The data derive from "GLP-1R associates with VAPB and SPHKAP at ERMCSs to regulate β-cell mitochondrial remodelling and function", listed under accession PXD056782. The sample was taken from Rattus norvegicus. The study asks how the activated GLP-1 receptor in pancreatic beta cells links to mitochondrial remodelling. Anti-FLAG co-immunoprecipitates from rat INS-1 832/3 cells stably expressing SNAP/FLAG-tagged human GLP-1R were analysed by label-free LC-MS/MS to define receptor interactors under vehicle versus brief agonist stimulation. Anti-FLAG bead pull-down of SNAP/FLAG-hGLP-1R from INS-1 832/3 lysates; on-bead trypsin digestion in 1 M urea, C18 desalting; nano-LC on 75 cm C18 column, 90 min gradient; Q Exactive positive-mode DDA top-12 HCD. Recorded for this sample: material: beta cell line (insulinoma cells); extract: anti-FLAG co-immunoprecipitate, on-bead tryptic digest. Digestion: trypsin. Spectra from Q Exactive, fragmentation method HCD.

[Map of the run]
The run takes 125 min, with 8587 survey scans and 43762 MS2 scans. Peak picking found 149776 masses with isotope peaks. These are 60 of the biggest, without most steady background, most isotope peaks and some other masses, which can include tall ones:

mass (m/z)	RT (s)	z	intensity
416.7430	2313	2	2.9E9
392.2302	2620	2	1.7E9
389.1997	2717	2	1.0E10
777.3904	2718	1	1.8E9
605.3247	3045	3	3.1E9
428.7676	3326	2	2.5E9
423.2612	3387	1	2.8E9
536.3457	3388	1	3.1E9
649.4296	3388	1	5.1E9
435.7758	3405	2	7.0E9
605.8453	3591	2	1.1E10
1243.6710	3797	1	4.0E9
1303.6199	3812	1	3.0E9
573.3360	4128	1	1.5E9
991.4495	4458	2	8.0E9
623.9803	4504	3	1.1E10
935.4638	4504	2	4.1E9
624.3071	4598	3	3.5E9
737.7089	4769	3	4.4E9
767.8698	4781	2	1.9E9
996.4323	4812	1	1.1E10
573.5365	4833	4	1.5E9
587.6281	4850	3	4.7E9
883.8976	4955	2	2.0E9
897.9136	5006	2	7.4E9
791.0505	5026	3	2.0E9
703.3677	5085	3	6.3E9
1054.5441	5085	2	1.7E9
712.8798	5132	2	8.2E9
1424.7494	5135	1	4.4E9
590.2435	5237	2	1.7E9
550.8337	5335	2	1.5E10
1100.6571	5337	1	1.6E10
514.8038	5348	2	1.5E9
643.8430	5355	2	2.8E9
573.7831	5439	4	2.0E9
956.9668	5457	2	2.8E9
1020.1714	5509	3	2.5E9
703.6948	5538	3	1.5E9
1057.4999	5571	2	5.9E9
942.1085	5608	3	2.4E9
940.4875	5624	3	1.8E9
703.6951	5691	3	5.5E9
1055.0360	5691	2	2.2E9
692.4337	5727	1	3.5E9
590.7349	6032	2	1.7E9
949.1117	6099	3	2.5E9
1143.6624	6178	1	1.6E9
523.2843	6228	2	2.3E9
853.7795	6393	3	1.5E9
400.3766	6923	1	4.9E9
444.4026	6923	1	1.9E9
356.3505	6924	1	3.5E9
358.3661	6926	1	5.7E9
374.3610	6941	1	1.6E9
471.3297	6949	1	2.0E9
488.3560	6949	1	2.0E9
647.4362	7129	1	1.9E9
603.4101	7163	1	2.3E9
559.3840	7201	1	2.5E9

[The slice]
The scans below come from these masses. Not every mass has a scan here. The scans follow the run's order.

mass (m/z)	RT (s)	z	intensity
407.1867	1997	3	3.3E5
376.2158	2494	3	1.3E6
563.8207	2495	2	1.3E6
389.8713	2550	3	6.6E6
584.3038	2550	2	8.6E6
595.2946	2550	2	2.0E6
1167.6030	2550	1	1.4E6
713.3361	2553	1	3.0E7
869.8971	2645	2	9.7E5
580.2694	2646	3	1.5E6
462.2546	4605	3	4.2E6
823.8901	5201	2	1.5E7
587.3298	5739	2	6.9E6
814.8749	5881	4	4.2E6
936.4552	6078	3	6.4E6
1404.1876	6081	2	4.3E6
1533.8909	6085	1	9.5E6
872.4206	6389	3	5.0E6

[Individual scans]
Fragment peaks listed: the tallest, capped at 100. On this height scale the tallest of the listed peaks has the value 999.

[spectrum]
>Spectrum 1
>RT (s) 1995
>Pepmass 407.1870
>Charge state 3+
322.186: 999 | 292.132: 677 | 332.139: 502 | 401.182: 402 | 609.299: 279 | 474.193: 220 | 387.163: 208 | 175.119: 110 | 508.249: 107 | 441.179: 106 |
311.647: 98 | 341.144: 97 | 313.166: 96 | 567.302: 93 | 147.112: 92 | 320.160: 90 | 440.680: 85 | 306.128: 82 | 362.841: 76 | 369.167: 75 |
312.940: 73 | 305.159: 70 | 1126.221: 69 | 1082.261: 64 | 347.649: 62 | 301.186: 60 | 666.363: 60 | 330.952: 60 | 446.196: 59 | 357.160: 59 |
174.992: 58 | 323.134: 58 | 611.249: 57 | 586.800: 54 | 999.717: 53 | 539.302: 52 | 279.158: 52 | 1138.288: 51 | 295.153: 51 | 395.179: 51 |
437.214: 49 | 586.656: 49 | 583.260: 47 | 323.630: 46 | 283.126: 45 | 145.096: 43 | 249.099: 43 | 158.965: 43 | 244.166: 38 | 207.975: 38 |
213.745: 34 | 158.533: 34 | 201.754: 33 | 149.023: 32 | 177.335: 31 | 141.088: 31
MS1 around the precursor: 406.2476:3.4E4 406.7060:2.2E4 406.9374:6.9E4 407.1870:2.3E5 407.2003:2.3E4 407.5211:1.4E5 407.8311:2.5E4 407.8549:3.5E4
First choice: DRDSHTADFR - confident
Ion assignments: 175.12 is y1; 322.19 is y2; 437.21 is y3; 508.25 is y4; 609.30 is y5; 305.16 is y5^2; 387.16 is b3; 474.19 is b4; 611.25 is b5; 306.13 is b5^2; 347.65 is b6-H2O^2; 440.68 is b8-H2O^2; 441.18 is b8-NH3^2; 446.20 is a4; 583.26 is a5; 401.18 is precursor-H2O^3

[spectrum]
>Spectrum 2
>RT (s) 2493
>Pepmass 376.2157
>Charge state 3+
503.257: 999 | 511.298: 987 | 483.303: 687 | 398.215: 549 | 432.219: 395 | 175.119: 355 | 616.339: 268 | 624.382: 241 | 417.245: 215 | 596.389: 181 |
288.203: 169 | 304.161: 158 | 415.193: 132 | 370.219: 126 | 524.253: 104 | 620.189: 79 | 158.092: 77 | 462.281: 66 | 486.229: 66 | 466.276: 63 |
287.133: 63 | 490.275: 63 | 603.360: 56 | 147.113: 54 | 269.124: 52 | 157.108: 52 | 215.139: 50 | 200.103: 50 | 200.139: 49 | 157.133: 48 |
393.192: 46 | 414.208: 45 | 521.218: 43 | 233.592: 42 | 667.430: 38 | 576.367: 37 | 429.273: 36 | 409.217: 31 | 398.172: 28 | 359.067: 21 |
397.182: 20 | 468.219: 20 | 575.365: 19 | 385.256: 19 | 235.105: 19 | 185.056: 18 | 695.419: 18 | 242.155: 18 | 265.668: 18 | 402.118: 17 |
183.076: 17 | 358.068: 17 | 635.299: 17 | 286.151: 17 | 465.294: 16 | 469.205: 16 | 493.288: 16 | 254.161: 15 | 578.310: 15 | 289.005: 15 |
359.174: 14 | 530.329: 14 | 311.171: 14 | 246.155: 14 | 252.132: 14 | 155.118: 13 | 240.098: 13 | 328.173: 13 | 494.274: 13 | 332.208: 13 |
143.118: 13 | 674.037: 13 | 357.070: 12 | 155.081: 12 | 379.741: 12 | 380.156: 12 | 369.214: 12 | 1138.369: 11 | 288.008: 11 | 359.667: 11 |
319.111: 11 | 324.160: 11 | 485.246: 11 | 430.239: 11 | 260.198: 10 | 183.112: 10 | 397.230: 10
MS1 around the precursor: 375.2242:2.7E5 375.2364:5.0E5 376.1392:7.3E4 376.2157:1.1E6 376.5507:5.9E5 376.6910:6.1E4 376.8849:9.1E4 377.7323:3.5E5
First choice: RPSGLLAQER - confident
Ion assignments: 175.12 is y1; 304.16 is y2; 432.22 is y3; 503.26 is y4; 252.13 is y4^2; 616.34 is y5; 254.16 is b2; 398.22 is b4; 511.30 is b5; 624.38 is b6; 695.42 is b7; 157.11 is y1-H2O; 158.09 is y1-NH3; 286.15 is y2-H2O; 287.13 is y2-NH3; 414.21 is y3-H2O; 415.19 is y3-NH3; 485.25 is y4-H2O; 486.23 is y4-NH3; 493.29 is b5-H2O; 494.27 is b5-NH3; 370.22 is a4; 483.30 is a5; 596.39 is a6; 200.10 is int. AQ

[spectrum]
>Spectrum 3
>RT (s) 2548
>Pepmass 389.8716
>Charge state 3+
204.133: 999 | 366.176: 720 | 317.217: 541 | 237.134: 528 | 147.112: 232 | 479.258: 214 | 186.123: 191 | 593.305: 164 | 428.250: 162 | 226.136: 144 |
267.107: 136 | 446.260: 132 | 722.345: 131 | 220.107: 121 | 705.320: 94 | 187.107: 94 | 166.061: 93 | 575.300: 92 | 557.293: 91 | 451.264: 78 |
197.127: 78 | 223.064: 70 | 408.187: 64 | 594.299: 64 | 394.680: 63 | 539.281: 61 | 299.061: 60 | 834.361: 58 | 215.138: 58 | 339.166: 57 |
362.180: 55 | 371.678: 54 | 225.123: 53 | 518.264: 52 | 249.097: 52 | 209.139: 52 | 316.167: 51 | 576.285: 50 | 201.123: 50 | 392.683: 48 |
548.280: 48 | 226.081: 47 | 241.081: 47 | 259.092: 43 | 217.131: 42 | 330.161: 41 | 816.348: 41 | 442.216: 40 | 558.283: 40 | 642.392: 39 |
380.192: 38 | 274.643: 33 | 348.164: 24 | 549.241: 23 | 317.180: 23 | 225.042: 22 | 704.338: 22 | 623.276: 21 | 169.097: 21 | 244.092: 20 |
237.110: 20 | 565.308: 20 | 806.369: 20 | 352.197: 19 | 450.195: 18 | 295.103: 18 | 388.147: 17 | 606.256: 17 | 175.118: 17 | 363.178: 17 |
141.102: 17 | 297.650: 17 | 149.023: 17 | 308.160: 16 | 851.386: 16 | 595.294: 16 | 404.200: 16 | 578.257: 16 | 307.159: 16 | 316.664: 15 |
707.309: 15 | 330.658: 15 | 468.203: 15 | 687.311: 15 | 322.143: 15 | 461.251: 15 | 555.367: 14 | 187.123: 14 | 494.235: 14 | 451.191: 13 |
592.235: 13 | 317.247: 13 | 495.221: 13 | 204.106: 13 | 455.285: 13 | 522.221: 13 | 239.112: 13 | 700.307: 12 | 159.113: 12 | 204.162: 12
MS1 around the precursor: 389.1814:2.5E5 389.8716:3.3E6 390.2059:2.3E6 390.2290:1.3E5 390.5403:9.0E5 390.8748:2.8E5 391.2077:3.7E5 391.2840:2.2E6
First choice: VHELNEEIGK - confident
Ion assignments: 147.11 is y1; 204.13 is y2; 317.22 is y3; 159.11 is y3^2; 446.26 is y4; 575.30 is y5; 237.13 is b2; 366.18 is b3; 479.26 is b4; 593.31 is b5; 722.35 is b6; 851.39 is b7; 186.12 is y2-H2O; 187.11 is y2-NH3; 428.25 is y4-H2O; 557.29 is y5-H2O; 348.16 is b3-H2O; 461.25 is b4-H2O; 704.34 is b6-H2O; 705.32 is b6-NH3; 834.36 is b7-NH3; 209.14 is a2; 451.26 is a4; 565.31 is a5; 226.08 is int. NE-H2O; 239.11 is int. HE-CO; 241.08 is int. EE-H2O; 244.09 is int. NE; 249.10 is int. HE-H2O; 259.09 is int. EE; 267.11 is int. HE; 362.18 is int. HEL-H2O; 380.19 is int. HEL; 494.24 is int. HELN

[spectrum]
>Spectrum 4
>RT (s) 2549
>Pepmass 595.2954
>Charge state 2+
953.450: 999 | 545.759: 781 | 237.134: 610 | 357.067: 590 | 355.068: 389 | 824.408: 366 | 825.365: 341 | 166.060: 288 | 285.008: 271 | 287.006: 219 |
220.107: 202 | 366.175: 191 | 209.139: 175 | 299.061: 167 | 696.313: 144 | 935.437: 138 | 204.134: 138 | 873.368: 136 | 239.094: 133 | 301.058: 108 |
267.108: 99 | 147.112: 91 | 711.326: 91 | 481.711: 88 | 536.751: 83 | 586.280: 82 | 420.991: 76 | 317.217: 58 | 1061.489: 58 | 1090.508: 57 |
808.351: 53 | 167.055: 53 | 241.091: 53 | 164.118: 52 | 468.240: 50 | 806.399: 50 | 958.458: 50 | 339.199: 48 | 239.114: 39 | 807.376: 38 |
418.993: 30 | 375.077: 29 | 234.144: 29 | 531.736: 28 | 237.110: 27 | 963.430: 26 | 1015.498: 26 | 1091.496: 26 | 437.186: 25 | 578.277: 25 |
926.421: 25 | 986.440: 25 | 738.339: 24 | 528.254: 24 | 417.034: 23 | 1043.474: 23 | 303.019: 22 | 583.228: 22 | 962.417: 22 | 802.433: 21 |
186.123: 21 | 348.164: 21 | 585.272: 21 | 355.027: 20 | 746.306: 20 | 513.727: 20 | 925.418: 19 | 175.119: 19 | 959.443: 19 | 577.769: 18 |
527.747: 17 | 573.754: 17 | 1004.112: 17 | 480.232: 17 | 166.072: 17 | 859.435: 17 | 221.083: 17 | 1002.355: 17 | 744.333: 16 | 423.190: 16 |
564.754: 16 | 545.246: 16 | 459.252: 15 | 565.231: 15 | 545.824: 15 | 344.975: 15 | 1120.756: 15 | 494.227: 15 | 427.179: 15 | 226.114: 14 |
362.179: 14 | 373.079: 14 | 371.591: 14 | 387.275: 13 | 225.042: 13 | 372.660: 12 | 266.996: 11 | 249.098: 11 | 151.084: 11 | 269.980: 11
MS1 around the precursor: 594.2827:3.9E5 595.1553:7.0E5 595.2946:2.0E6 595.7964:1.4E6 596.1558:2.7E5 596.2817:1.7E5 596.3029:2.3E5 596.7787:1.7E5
Against scan 3, this peptide measures about 21.98 Da heavier. Recurring here: that scan's b2, b3, y1, y2 and y3. Moved by the same mass: scan 3's b7 to 873.37, y4 to 468.24.
First choice: VHELNEEIGK with a sodium ion in place of a proton (+21.982 Da) (unlocalised) - fairly confident
Ion assignments: 147.11 is y1; 204.13 is y2; 317.22 is y3; 468.24 is y4; 711.33 is y6; 824.41 is y7; 953.45 is y8; 1090.51 is y9; 545.76 is y9^2; 237.13 is b2; 366.18 is b3; 873.37 is b7; 437.19 is b7^2; 1043.47 is b9; 186.12 is y2-H2O; 806.40 is y7-H2O; 807.38 is y7-NH3; 935.44 is y8-H2O; 536.75 is y9-H2O^2; 348.16 is b3-H2O; 513.73 is b9-NH3^2; 209.14 is a2; 239.11 is int. HE-CO; 249.10 is int. HE-H2O; 267.11 is int. HE

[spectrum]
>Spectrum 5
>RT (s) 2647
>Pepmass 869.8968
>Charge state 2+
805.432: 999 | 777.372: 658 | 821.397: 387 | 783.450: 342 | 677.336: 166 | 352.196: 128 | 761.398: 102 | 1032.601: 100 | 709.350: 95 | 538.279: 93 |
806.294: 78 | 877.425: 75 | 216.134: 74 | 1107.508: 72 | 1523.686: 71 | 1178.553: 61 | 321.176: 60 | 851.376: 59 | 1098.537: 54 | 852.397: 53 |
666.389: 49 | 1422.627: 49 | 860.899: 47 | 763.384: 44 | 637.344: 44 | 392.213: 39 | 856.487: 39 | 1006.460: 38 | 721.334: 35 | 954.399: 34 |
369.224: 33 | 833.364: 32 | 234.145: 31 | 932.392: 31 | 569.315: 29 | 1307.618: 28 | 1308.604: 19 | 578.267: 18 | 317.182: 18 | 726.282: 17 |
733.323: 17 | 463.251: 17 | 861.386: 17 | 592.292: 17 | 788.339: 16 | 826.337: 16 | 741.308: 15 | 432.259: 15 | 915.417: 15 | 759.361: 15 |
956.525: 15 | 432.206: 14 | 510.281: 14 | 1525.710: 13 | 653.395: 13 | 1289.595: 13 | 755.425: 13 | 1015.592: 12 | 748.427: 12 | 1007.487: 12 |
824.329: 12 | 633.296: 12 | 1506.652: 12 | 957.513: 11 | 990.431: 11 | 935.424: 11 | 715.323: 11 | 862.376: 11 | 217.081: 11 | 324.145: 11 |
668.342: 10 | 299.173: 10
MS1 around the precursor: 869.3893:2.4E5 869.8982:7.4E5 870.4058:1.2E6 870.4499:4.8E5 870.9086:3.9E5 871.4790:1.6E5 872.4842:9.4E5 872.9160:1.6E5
First choice: SKTDEATEGVEEAASSK - fairly confident
Ion assignments: 234.15 is y2; 321.18 is y3; 392.21 is y4; 463.25 is y5; 592.29 is y6; 721.33 is y7; 877.43 is y9; 1006.46 is y10; 1107.51 is y11; 1178.55 is y12; 1422.63 is y14; 216.13 is b2; 317.18 is b3; 432.21 is b4; 862.38 is b8; 1289.60 is y13-H2O; 1506.65 is y15-NH3; 299.17 is b3-H2O; 715.32 is b7-H2O; 788.34 is b16-NH3^2; 860.90 is precursor-H2O^2; 861.39 is precursor-NH3^2

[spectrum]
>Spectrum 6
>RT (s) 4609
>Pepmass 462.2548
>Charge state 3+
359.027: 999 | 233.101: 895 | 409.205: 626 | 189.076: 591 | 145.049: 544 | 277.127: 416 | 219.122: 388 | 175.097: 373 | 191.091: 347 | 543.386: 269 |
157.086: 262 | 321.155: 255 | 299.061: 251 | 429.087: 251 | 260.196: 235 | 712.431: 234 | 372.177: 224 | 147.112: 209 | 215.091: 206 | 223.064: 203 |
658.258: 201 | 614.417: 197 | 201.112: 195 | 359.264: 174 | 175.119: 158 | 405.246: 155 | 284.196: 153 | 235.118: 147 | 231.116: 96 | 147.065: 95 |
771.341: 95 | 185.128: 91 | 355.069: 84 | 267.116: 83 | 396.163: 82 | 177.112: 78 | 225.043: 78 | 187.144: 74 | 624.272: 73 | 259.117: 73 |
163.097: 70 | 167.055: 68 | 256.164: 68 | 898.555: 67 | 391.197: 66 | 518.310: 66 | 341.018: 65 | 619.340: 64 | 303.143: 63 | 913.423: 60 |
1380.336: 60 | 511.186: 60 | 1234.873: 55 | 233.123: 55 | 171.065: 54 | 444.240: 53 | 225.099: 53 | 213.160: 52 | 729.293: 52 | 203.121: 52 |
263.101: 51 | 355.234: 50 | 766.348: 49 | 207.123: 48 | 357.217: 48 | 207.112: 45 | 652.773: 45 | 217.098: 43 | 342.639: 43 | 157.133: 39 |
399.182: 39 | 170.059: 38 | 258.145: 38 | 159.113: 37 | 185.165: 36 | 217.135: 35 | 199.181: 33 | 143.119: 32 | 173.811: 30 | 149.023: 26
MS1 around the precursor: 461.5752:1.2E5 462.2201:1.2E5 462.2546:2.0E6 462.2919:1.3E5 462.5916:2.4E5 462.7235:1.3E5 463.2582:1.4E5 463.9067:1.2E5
First choice: FDSHGNLAALVLK - fairly confident
Ion assignments: 147.11 is y1; 260.20 is y2; 359.26 is y3; 543.39 is y5; 614.42 is y6; 518.31 is y10^2; 619.34 is y12^2; 263.10 is b2; 658.26 is b6; 771.34 is b7; 913.42 is b9

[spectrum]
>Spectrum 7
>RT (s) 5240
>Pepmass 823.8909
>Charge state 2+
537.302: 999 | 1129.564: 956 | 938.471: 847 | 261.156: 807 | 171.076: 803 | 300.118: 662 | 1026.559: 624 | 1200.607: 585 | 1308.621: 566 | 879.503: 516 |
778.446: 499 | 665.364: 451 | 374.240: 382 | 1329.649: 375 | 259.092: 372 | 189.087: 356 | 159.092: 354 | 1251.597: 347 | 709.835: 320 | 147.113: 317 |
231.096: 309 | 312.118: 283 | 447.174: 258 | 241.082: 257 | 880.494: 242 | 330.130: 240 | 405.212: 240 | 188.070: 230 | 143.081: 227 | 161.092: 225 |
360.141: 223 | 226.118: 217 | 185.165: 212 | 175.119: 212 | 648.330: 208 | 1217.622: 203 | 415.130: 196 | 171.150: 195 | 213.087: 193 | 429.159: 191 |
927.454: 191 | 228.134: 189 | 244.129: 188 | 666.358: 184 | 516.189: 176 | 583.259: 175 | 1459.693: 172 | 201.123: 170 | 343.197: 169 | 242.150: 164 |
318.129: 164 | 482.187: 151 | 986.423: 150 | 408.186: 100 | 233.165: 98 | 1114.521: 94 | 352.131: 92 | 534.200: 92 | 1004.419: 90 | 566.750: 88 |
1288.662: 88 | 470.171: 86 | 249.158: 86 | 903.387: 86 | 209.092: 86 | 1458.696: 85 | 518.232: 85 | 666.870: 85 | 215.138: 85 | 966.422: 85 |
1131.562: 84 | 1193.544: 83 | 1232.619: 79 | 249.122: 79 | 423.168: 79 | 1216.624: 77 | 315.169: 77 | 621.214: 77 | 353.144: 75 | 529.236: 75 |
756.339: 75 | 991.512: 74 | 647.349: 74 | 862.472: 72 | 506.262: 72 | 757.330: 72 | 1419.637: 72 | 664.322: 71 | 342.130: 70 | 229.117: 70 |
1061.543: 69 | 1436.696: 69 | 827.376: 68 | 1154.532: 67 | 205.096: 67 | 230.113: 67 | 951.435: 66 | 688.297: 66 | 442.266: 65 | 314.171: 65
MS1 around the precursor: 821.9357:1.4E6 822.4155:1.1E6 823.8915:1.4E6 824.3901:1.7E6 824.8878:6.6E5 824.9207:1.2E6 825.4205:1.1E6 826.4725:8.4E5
First choice: STEEACFTLQYLNK - confident
Ion assignments: 147.11 is y1; 261.16 is y2; 374.24 is y3; 537.30 is y4; 665.36 is y5; 778.45 is y6; 1026.56 is y8; 1129.56 is y9; 1200.61 is y10; 1329.65 is y11; 1458.70 is y12; 189.09 is b2; 318.13 is b3; 447.17 is b4; 621.21 is b6; 244.13 is y2-NH3; 648.33 is y5-NH3; 862.47 is y7-NH3; 171.08 is b2-H2O; 300.12 is b3-H2O; 429.16 is b4-H2O; 161.09 is a2; 213.09 is int. TE-H2O; 215.14 is int. TL; 228.13 is int. LN; 231.10 is int. TE; 241.08 is int. EE-H2O; 242.15 is int. LQ; 249.12 is int. FT; 259.09 is int. EE; 312.12 is int. EEA-H2O; 330.13 is int. EEA; 342.13 is int. TEE-H2O; 343.20 is int. TLQ; 352.13 is int. CFT; 360.14 is int. TEE; 405.21 is int. LQY; 423.17 is int. ACFT; 506.26 is int. TLQY

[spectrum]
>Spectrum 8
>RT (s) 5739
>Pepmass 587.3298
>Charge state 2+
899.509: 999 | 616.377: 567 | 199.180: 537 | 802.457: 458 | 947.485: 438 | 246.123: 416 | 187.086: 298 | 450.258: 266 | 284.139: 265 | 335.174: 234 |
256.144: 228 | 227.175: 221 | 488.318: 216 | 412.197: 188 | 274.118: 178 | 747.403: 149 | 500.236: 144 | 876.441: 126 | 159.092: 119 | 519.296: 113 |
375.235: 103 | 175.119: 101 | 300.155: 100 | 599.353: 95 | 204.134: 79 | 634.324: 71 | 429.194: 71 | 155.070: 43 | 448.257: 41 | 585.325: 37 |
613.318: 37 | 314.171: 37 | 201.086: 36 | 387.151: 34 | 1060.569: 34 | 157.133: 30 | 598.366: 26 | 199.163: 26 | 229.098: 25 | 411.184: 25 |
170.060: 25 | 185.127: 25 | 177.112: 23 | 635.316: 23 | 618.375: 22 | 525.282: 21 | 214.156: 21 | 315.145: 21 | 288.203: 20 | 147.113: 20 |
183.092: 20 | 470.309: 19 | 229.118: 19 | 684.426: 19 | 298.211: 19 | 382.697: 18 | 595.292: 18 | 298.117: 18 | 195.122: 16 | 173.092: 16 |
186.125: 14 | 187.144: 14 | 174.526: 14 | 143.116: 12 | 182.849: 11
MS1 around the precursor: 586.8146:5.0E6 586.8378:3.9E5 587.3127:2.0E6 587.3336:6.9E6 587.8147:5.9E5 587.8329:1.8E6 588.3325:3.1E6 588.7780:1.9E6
First choice: LLAELDAIMGK - confident
Ion assignments: 147.11 is y1; 204.13 is y2; 335.17 is y3; 448.26 is y4; 519.30 is y5; 634.32 is y6; 747.40 is y7; 876.44 is y8; 947.49 is y9; 1060.57 is y10; 227.18 is b2; 298.21 is b3; 186.13 is y2-H2O; 199.18 is a2; 300.16 is int. LDA; 314.17 is int. LAE; 429.19 is int. AELD

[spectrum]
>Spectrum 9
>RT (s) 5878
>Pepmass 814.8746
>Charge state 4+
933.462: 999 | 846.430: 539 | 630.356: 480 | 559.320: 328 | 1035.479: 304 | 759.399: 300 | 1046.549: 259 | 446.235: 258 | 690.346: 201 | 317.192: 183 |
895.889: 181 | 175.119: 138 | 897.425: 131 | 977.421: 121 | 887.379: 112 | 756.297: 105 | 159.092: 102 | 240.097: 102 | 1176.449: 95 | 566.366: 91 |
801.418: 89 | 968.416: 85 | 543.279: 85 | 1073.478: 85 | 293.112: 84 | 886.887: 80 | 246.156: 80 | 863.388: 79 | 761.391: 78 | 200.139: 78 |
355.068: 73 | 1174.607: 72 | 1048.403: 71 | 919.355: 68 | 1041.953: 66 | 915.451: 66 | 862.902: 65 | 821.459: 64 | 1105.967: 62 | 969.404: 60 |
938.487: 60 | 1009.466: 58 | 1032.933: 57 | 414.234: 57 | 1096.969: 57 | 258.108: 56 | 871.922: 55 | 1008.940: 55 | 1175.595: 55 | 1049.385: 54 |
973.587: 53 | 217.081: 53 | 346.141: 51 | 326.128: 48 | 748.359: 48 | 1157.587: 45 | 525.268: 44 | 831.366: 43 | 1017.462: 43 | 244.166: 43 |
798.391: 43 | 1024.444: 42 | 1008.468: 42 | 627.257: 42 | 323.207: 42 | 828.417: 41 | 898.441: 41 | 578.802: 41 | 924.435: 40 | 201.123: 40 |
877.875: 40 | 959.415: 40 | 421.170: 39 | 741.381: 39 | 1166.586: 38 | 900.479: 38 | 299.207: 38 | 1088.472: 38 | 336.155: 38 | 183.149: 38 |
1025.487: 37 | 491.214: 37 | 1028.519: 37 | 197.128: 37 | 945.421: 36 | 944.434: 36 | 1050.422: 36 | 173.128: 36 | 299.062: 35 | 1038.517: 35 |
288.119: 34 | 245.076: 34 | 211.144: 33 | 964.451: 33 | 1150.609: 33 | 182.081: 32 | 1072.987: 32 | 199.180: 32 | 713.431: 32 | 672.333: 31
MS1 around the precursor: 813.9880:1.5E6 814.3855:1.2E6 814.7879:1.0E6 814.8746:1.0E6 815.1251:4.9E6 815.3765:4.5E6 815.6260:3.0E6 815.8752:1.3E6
First choice: AKVDEFPLC[Dioxidation]GHMVSDEYEQLSSEALEAAR - leaning / AKVDEFPLCGHM[Dioxidation]VSDEYEQLSSEALEAAR - doubtful
Too few site-determining ions to place the modification firmly.
Ion assignments, assuming the first: 175.12 is y1; 246.16 is y2; 317.19 is y3; 446.24 is y4; 559.32 is y5; 630.36 is y6; 759.40 is y7; 846.43 is y8; 933.46 is y9; 1046.55 is y10; 1174.61 is y11; 200.14 is b2; 299.21 is b3; 414.23 is b4; 543.28 is b5; 690.35 is b6; 900.48 is b8; 1035.48 is b9; 831.37 is b15^2; 895.89 is b16^2; 977.42 is b17^2; 1105.97 is b19^2; 741.38 is y7-H2O; 828.42 is y8-H2O; 915.45 is y9-H2O; 1157.59 is y11-NH3; 578.80 is y11-H2O^2; 525.27 is b5-H2O; 672.33 is b6-H2O; 1017.46 is b9-H2O; 886.89 is b16-H2O^2; 887.38 is b16-NH3^2; 968.42 is b17-H2O^2; 1032.93 is b18-H2O^2; 1096.97 is b19-H2O^2; 173.13 is int. LS-CO; 183.15 is int. PL-CO; 201.12 is int. LS; 211.14 is int. PL; 217.08 is int. SE; 240.10 is int. EQ-H2O; 245.08 is int. DE; 258.11 is int. EQ; 288.12 is int. SEA; 293.11 is int. EY; 326.13 is int. GHM; 346.14 is int. PLC[Dioxidation]; 421.17 is int. YEQ; 491.21 is int. VDEF

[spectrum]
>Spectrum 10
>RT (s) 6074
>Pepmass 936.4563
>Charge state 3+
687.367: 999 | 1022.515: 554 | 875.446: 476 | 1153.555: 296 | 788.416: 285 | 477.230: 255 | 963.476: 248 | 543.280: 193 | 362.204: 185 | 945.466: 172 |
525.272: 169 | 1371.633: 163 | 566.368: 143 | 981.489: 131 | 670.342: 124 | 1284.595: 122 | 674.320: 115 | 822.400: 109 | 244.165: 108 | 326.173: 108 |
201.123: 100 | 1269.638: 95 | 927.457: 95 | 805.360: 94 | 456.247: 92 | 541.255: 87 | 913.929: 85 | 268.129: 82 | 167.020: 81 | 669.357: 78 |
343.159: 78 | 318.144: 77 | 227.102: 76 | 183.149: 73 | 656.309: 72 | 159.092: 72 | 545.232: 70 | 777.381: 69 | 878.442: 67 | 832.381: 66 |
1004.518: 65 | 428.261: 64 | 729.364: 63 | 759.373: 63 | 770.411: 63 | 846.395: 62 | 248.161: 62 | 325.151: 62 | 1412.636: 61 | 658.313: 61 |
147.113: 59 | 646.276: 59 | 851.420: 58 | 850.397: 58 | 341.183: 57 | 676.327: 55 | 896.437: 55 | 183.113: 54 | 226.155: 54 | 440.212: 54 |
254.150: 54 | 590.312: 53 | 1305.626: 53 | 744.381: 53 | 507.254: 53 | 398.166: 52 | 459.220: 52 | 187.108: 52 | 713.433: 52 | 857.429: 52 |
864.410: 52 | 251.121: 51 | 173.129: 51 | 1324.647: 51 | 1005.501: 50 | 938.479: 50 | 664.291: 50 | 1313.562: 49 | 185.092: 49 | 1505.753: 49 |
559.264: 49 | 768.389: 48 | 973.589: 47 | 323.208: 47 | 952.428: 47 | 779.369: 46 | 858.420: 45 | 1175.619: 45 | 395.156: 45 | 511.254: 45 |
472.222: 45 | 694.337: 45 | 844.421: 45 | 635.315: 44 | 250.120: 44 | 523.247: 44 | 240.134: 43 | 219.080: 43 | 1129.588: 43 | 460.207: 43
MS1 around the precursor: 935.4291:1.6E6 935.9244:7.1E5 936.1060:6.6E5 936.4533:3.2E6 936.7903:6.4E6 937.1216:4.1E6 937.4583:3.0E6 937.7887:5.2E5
First choice: ISASSTFTSVPSTGLSMMFSTPIDNTK - confident
Ion assignments: 147.11 is y1; 248.16 is y2; 362.20 is y3; 477.23 is y4; 590.31 is y5; 687.37 is y6; 788.42 is y7; 875.45 is y8; 1022.52 is y9; 1153.56 is y10; 1284.60 is y11; 1371.63 is y12; 913.93 is y17^2; 963.48 is y18^2; 201.12 is b2; 694.34 is b7; 981.49 is b10; 459.22 is y4-H2O; 460.21 is y4-NH3; 669.36 is y6-H2O; 670.34 is y6-NH3; 770.41 is y7-H2O; 857.43 is y8-H2O; 858.42 is y8-NH3; 183.11 is b2-H2O; 254.15 is b3-H2O; 341.18 is b4-H2O; 676.33 is b7-H2O; 777.38 is b8-H2O; 864.41 is b9-H2O; 1305.63 is b14-H2O; 1505.75 is b16-H2O; 173.13 is a2; 244.17 is a3; 185.09 is int. PS; 187.11 is int. SV; 219.08 is int. SM; 326.17 is int. PID; 343.16 is int. IDN; 440.21 is int. PIDN; 456.25 is int. PSTGL; 543.28 is int. PSTGLS

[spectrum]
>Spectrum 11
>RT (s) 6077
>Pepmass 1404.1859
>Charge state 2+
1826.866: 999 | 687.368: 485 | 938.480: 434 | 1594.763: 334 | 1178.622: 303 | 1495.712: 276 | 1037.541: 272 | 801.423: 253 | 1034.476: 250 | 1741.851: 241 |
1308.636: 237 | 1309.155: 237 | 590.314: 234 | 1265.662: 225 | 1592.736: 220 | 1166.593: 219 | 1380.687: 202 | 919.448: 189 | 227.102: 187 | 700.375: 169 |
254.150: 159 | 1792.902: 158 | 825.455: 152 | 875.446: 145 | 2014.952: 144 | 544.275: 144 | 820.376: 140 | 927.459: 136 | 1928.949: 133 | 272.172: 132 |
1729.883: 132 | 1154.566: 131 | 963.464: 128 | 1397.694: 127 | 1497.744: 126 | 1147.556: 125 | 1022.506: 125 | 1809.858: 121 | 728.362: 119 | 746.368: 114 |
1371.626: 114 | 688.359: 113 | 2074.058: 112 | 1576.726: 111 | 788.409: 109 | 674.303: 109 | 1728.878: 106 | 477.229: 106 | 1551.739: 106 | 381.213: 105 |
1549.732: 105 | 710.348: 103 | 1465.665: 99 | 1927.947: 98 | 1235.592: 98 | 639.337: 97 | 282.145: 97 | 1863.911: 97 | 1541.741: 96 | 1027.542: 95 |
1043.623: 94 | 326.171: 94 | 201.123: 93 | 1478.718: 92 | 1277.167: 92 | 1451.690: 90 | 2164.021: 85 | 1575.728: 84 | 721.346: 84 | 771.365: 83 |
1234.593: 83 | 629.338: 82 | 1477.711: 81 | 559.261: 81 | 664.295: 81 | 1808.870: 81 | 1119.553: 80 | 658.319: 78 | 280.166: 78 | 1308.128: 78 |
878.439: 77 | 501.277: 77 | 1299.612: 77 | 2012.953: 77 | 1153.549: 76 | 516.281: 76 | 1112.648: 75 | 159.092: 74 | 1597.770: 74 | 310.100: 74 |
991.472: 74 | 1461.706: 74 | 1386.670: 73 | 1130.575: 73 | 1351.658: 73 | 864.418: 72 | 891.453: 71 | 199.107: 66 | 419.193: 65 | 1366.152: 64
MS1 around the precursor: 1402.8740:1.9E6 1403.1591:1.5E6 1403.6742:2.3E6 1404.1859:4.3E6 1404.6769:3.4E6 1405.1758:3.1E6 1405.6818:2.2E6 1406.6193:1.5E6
The same neutral mass as scan 10, in a different charge state and at about the same time. The peaks in common include that scan's y5, y6, y7, y8, y9, y10, y12 and y18^2.
First choice: ISASSTFTSVPSTGLSMMFSTPIDNTK - fairly confident
Ion assignments: 477.23 is y4; 590.31 is y5; 687.37 is y6; 788.41 is y7; 875.45 is y8; 1022.51 is y9; 1153.55 is y10; 1371.63 is y12; 1541.74 is y14; 771.37 is y14^2; 1826.87 is y17; 963.46 is y18^2; 2012.95 is y19; 201.12 is b2; 1808.87 is y17-H2O; 1809.86 is y17-NH3; 254.15 is b3-H2O; 864.42 is b9-H2O; 1147.56 is b12-H2O; 326.17 is int. PID

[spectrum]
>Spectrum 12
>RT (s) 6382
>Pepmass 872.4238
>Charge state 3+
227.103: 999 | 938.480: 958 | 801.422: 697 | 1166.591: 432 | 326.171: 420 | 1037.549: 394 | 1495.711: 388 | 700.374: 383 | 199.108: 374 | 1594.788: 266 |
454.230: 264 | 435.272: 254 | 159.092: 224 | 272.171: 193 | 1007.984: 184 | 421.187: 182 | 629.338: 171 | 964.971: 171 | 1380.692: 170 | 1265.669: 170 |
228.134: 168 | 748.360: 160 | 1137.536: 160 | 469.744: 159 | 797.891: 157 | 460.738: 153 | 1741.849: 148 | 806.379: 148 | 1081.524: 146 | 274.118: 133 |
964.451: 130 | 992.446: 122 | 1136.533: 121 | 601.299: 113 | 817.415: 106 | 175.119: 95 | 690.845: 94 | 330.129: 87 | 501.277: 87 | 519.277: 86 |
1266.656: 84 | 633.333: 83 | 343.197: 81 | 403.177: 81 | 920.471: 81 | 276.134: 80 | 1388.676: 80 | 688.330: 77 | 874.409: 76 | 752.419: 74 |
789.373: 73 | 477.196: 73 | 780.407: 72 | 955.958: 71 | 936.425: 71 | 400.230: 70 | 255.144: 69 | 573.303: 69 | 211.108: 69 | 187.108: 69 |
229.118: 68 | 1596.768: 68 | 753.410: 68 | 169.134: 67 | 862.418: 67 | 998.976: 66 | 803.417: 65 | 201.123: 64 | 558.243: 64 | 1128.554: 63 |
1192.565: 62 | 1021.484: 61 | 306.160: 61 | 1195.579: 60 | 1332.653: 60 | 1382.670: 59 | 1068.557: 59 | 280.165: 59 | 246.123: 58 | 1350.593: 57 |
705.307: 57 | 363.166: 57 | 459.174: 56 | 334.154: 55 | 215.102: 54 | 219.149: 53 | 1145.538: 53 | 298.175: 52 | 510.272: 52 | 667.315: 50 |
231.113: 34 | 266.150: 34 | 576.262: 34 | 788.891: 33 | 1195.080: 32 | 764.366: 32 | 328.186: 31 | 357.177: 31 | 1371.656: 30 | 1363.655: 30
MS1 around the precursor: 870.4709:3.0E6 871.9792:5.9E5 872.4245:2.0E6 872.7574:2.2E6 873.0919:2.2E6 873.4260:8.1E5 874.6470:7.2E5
First choice: PEVQFSWFVDDVEVHTAQTQPR - confident
Ion assignments: 175.12 is y1; 272.17 is y2; 400.23 is y3; 501.28 is y4; 629.34 is y5; 700.37 is y6; 801.42 is y7; 938.48 is y8; 469.74 is y8^2; 1037.55 is y9; 519.28 is y9^2; 1166.59 is y10; 1265.67 is y11; 633.33 is y11^2; 1380.69 is y12; 690.85 is y12^2; 1495.71 is y13; 748.36 is y13^2; 1594.79 is y14; 797.89 is y14^2; 1741.85 is y15; 1007.98 is y17^2; 1081.52 is y18^2; 1145.54 is y19^2; 1195.08 is y20^2; 227.10 is b2; 326.17 is b3; 454.23 is b4; 601.30 is b5; 688.33 is b6; 874.41 is b7; 1021.48 is b8; 1350.59 is b11; 255.14 is y2-NH3; 920.47 is y8-H2O; 460.74 is y8-H2O^2; 510.27 is y9-H2O^2; 1363.66 is y12-NH3; 788.89 is y14-H2O^2; 862.42 is y15-H2O^2; 955.96 is y16-NH3^2; 998.98 is y17-H2O^2; 1136.53 is y19-H2O^2; 199.11 is a2; 298.18 is a3; 573.30 is a5; 187.11 is int. VD-CO; 201.12 is int. EV-CO; 211.11 is int. EV-H2O; 215.10 is int. VD; 228.13 is int. VQ; 229.12 is int. EV; 246.12 is int. SW-CO; 274.12 is int. SW; 276.13 is int. QF; 306.16 is int. WF-CO; 328.19 is int. VEV; 330.13 is int. VDD; 334.15 is int. WF; 357.18 is int. EVQ; 363.17 is int. QFS; 403.18 is int. FSW-H2O; 421.19 is int. FSW; 459.17 is int. DDVE; 477.20 is int. FVDD; 159.09 is imm W; 1195.58 is y20^2+i

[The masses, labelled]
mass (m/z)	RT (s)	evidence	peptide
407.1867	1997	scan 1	DRDSHTADFR
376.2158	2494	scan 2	RPSGLLAQER
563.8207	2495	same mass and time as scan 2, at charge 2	RPSGLLAQER
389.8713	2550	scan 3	VHELNEEIGK
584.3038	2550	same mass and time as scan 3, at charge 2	VHELNEEIGK
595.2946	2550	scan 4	VHELNEEIGK and a sodium ion in place of a proton (+21.982 Da), position not fixed by the fragments
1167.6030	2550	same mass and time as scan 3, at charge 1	VHELNEEIGK
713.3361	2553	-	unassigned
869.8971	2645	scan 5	SKTDEATEGVEEAASSK
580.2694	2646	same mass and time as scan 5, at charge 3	SKTDEATEGVEEAASSK
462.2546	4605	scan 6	FDSHGNLAALVLK
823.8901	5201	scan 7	STEEACFTLQYLNK
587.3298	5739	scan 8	LLAELDAIMGK
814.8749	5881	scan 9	AKVDEFPLC[Dioxidation]GHMVSDEYEQLSSEALEAAR (site uncertain)
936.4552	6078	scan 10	ISASSTFTSVPSTGLSMMFSTPIDNTK
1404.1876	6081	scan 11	ISASSTFTSVPSTGLSMMFSTPIDNTK
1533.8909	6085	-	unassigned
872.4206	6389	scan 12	PEVQFSWFVDDVEVHTAQTQPR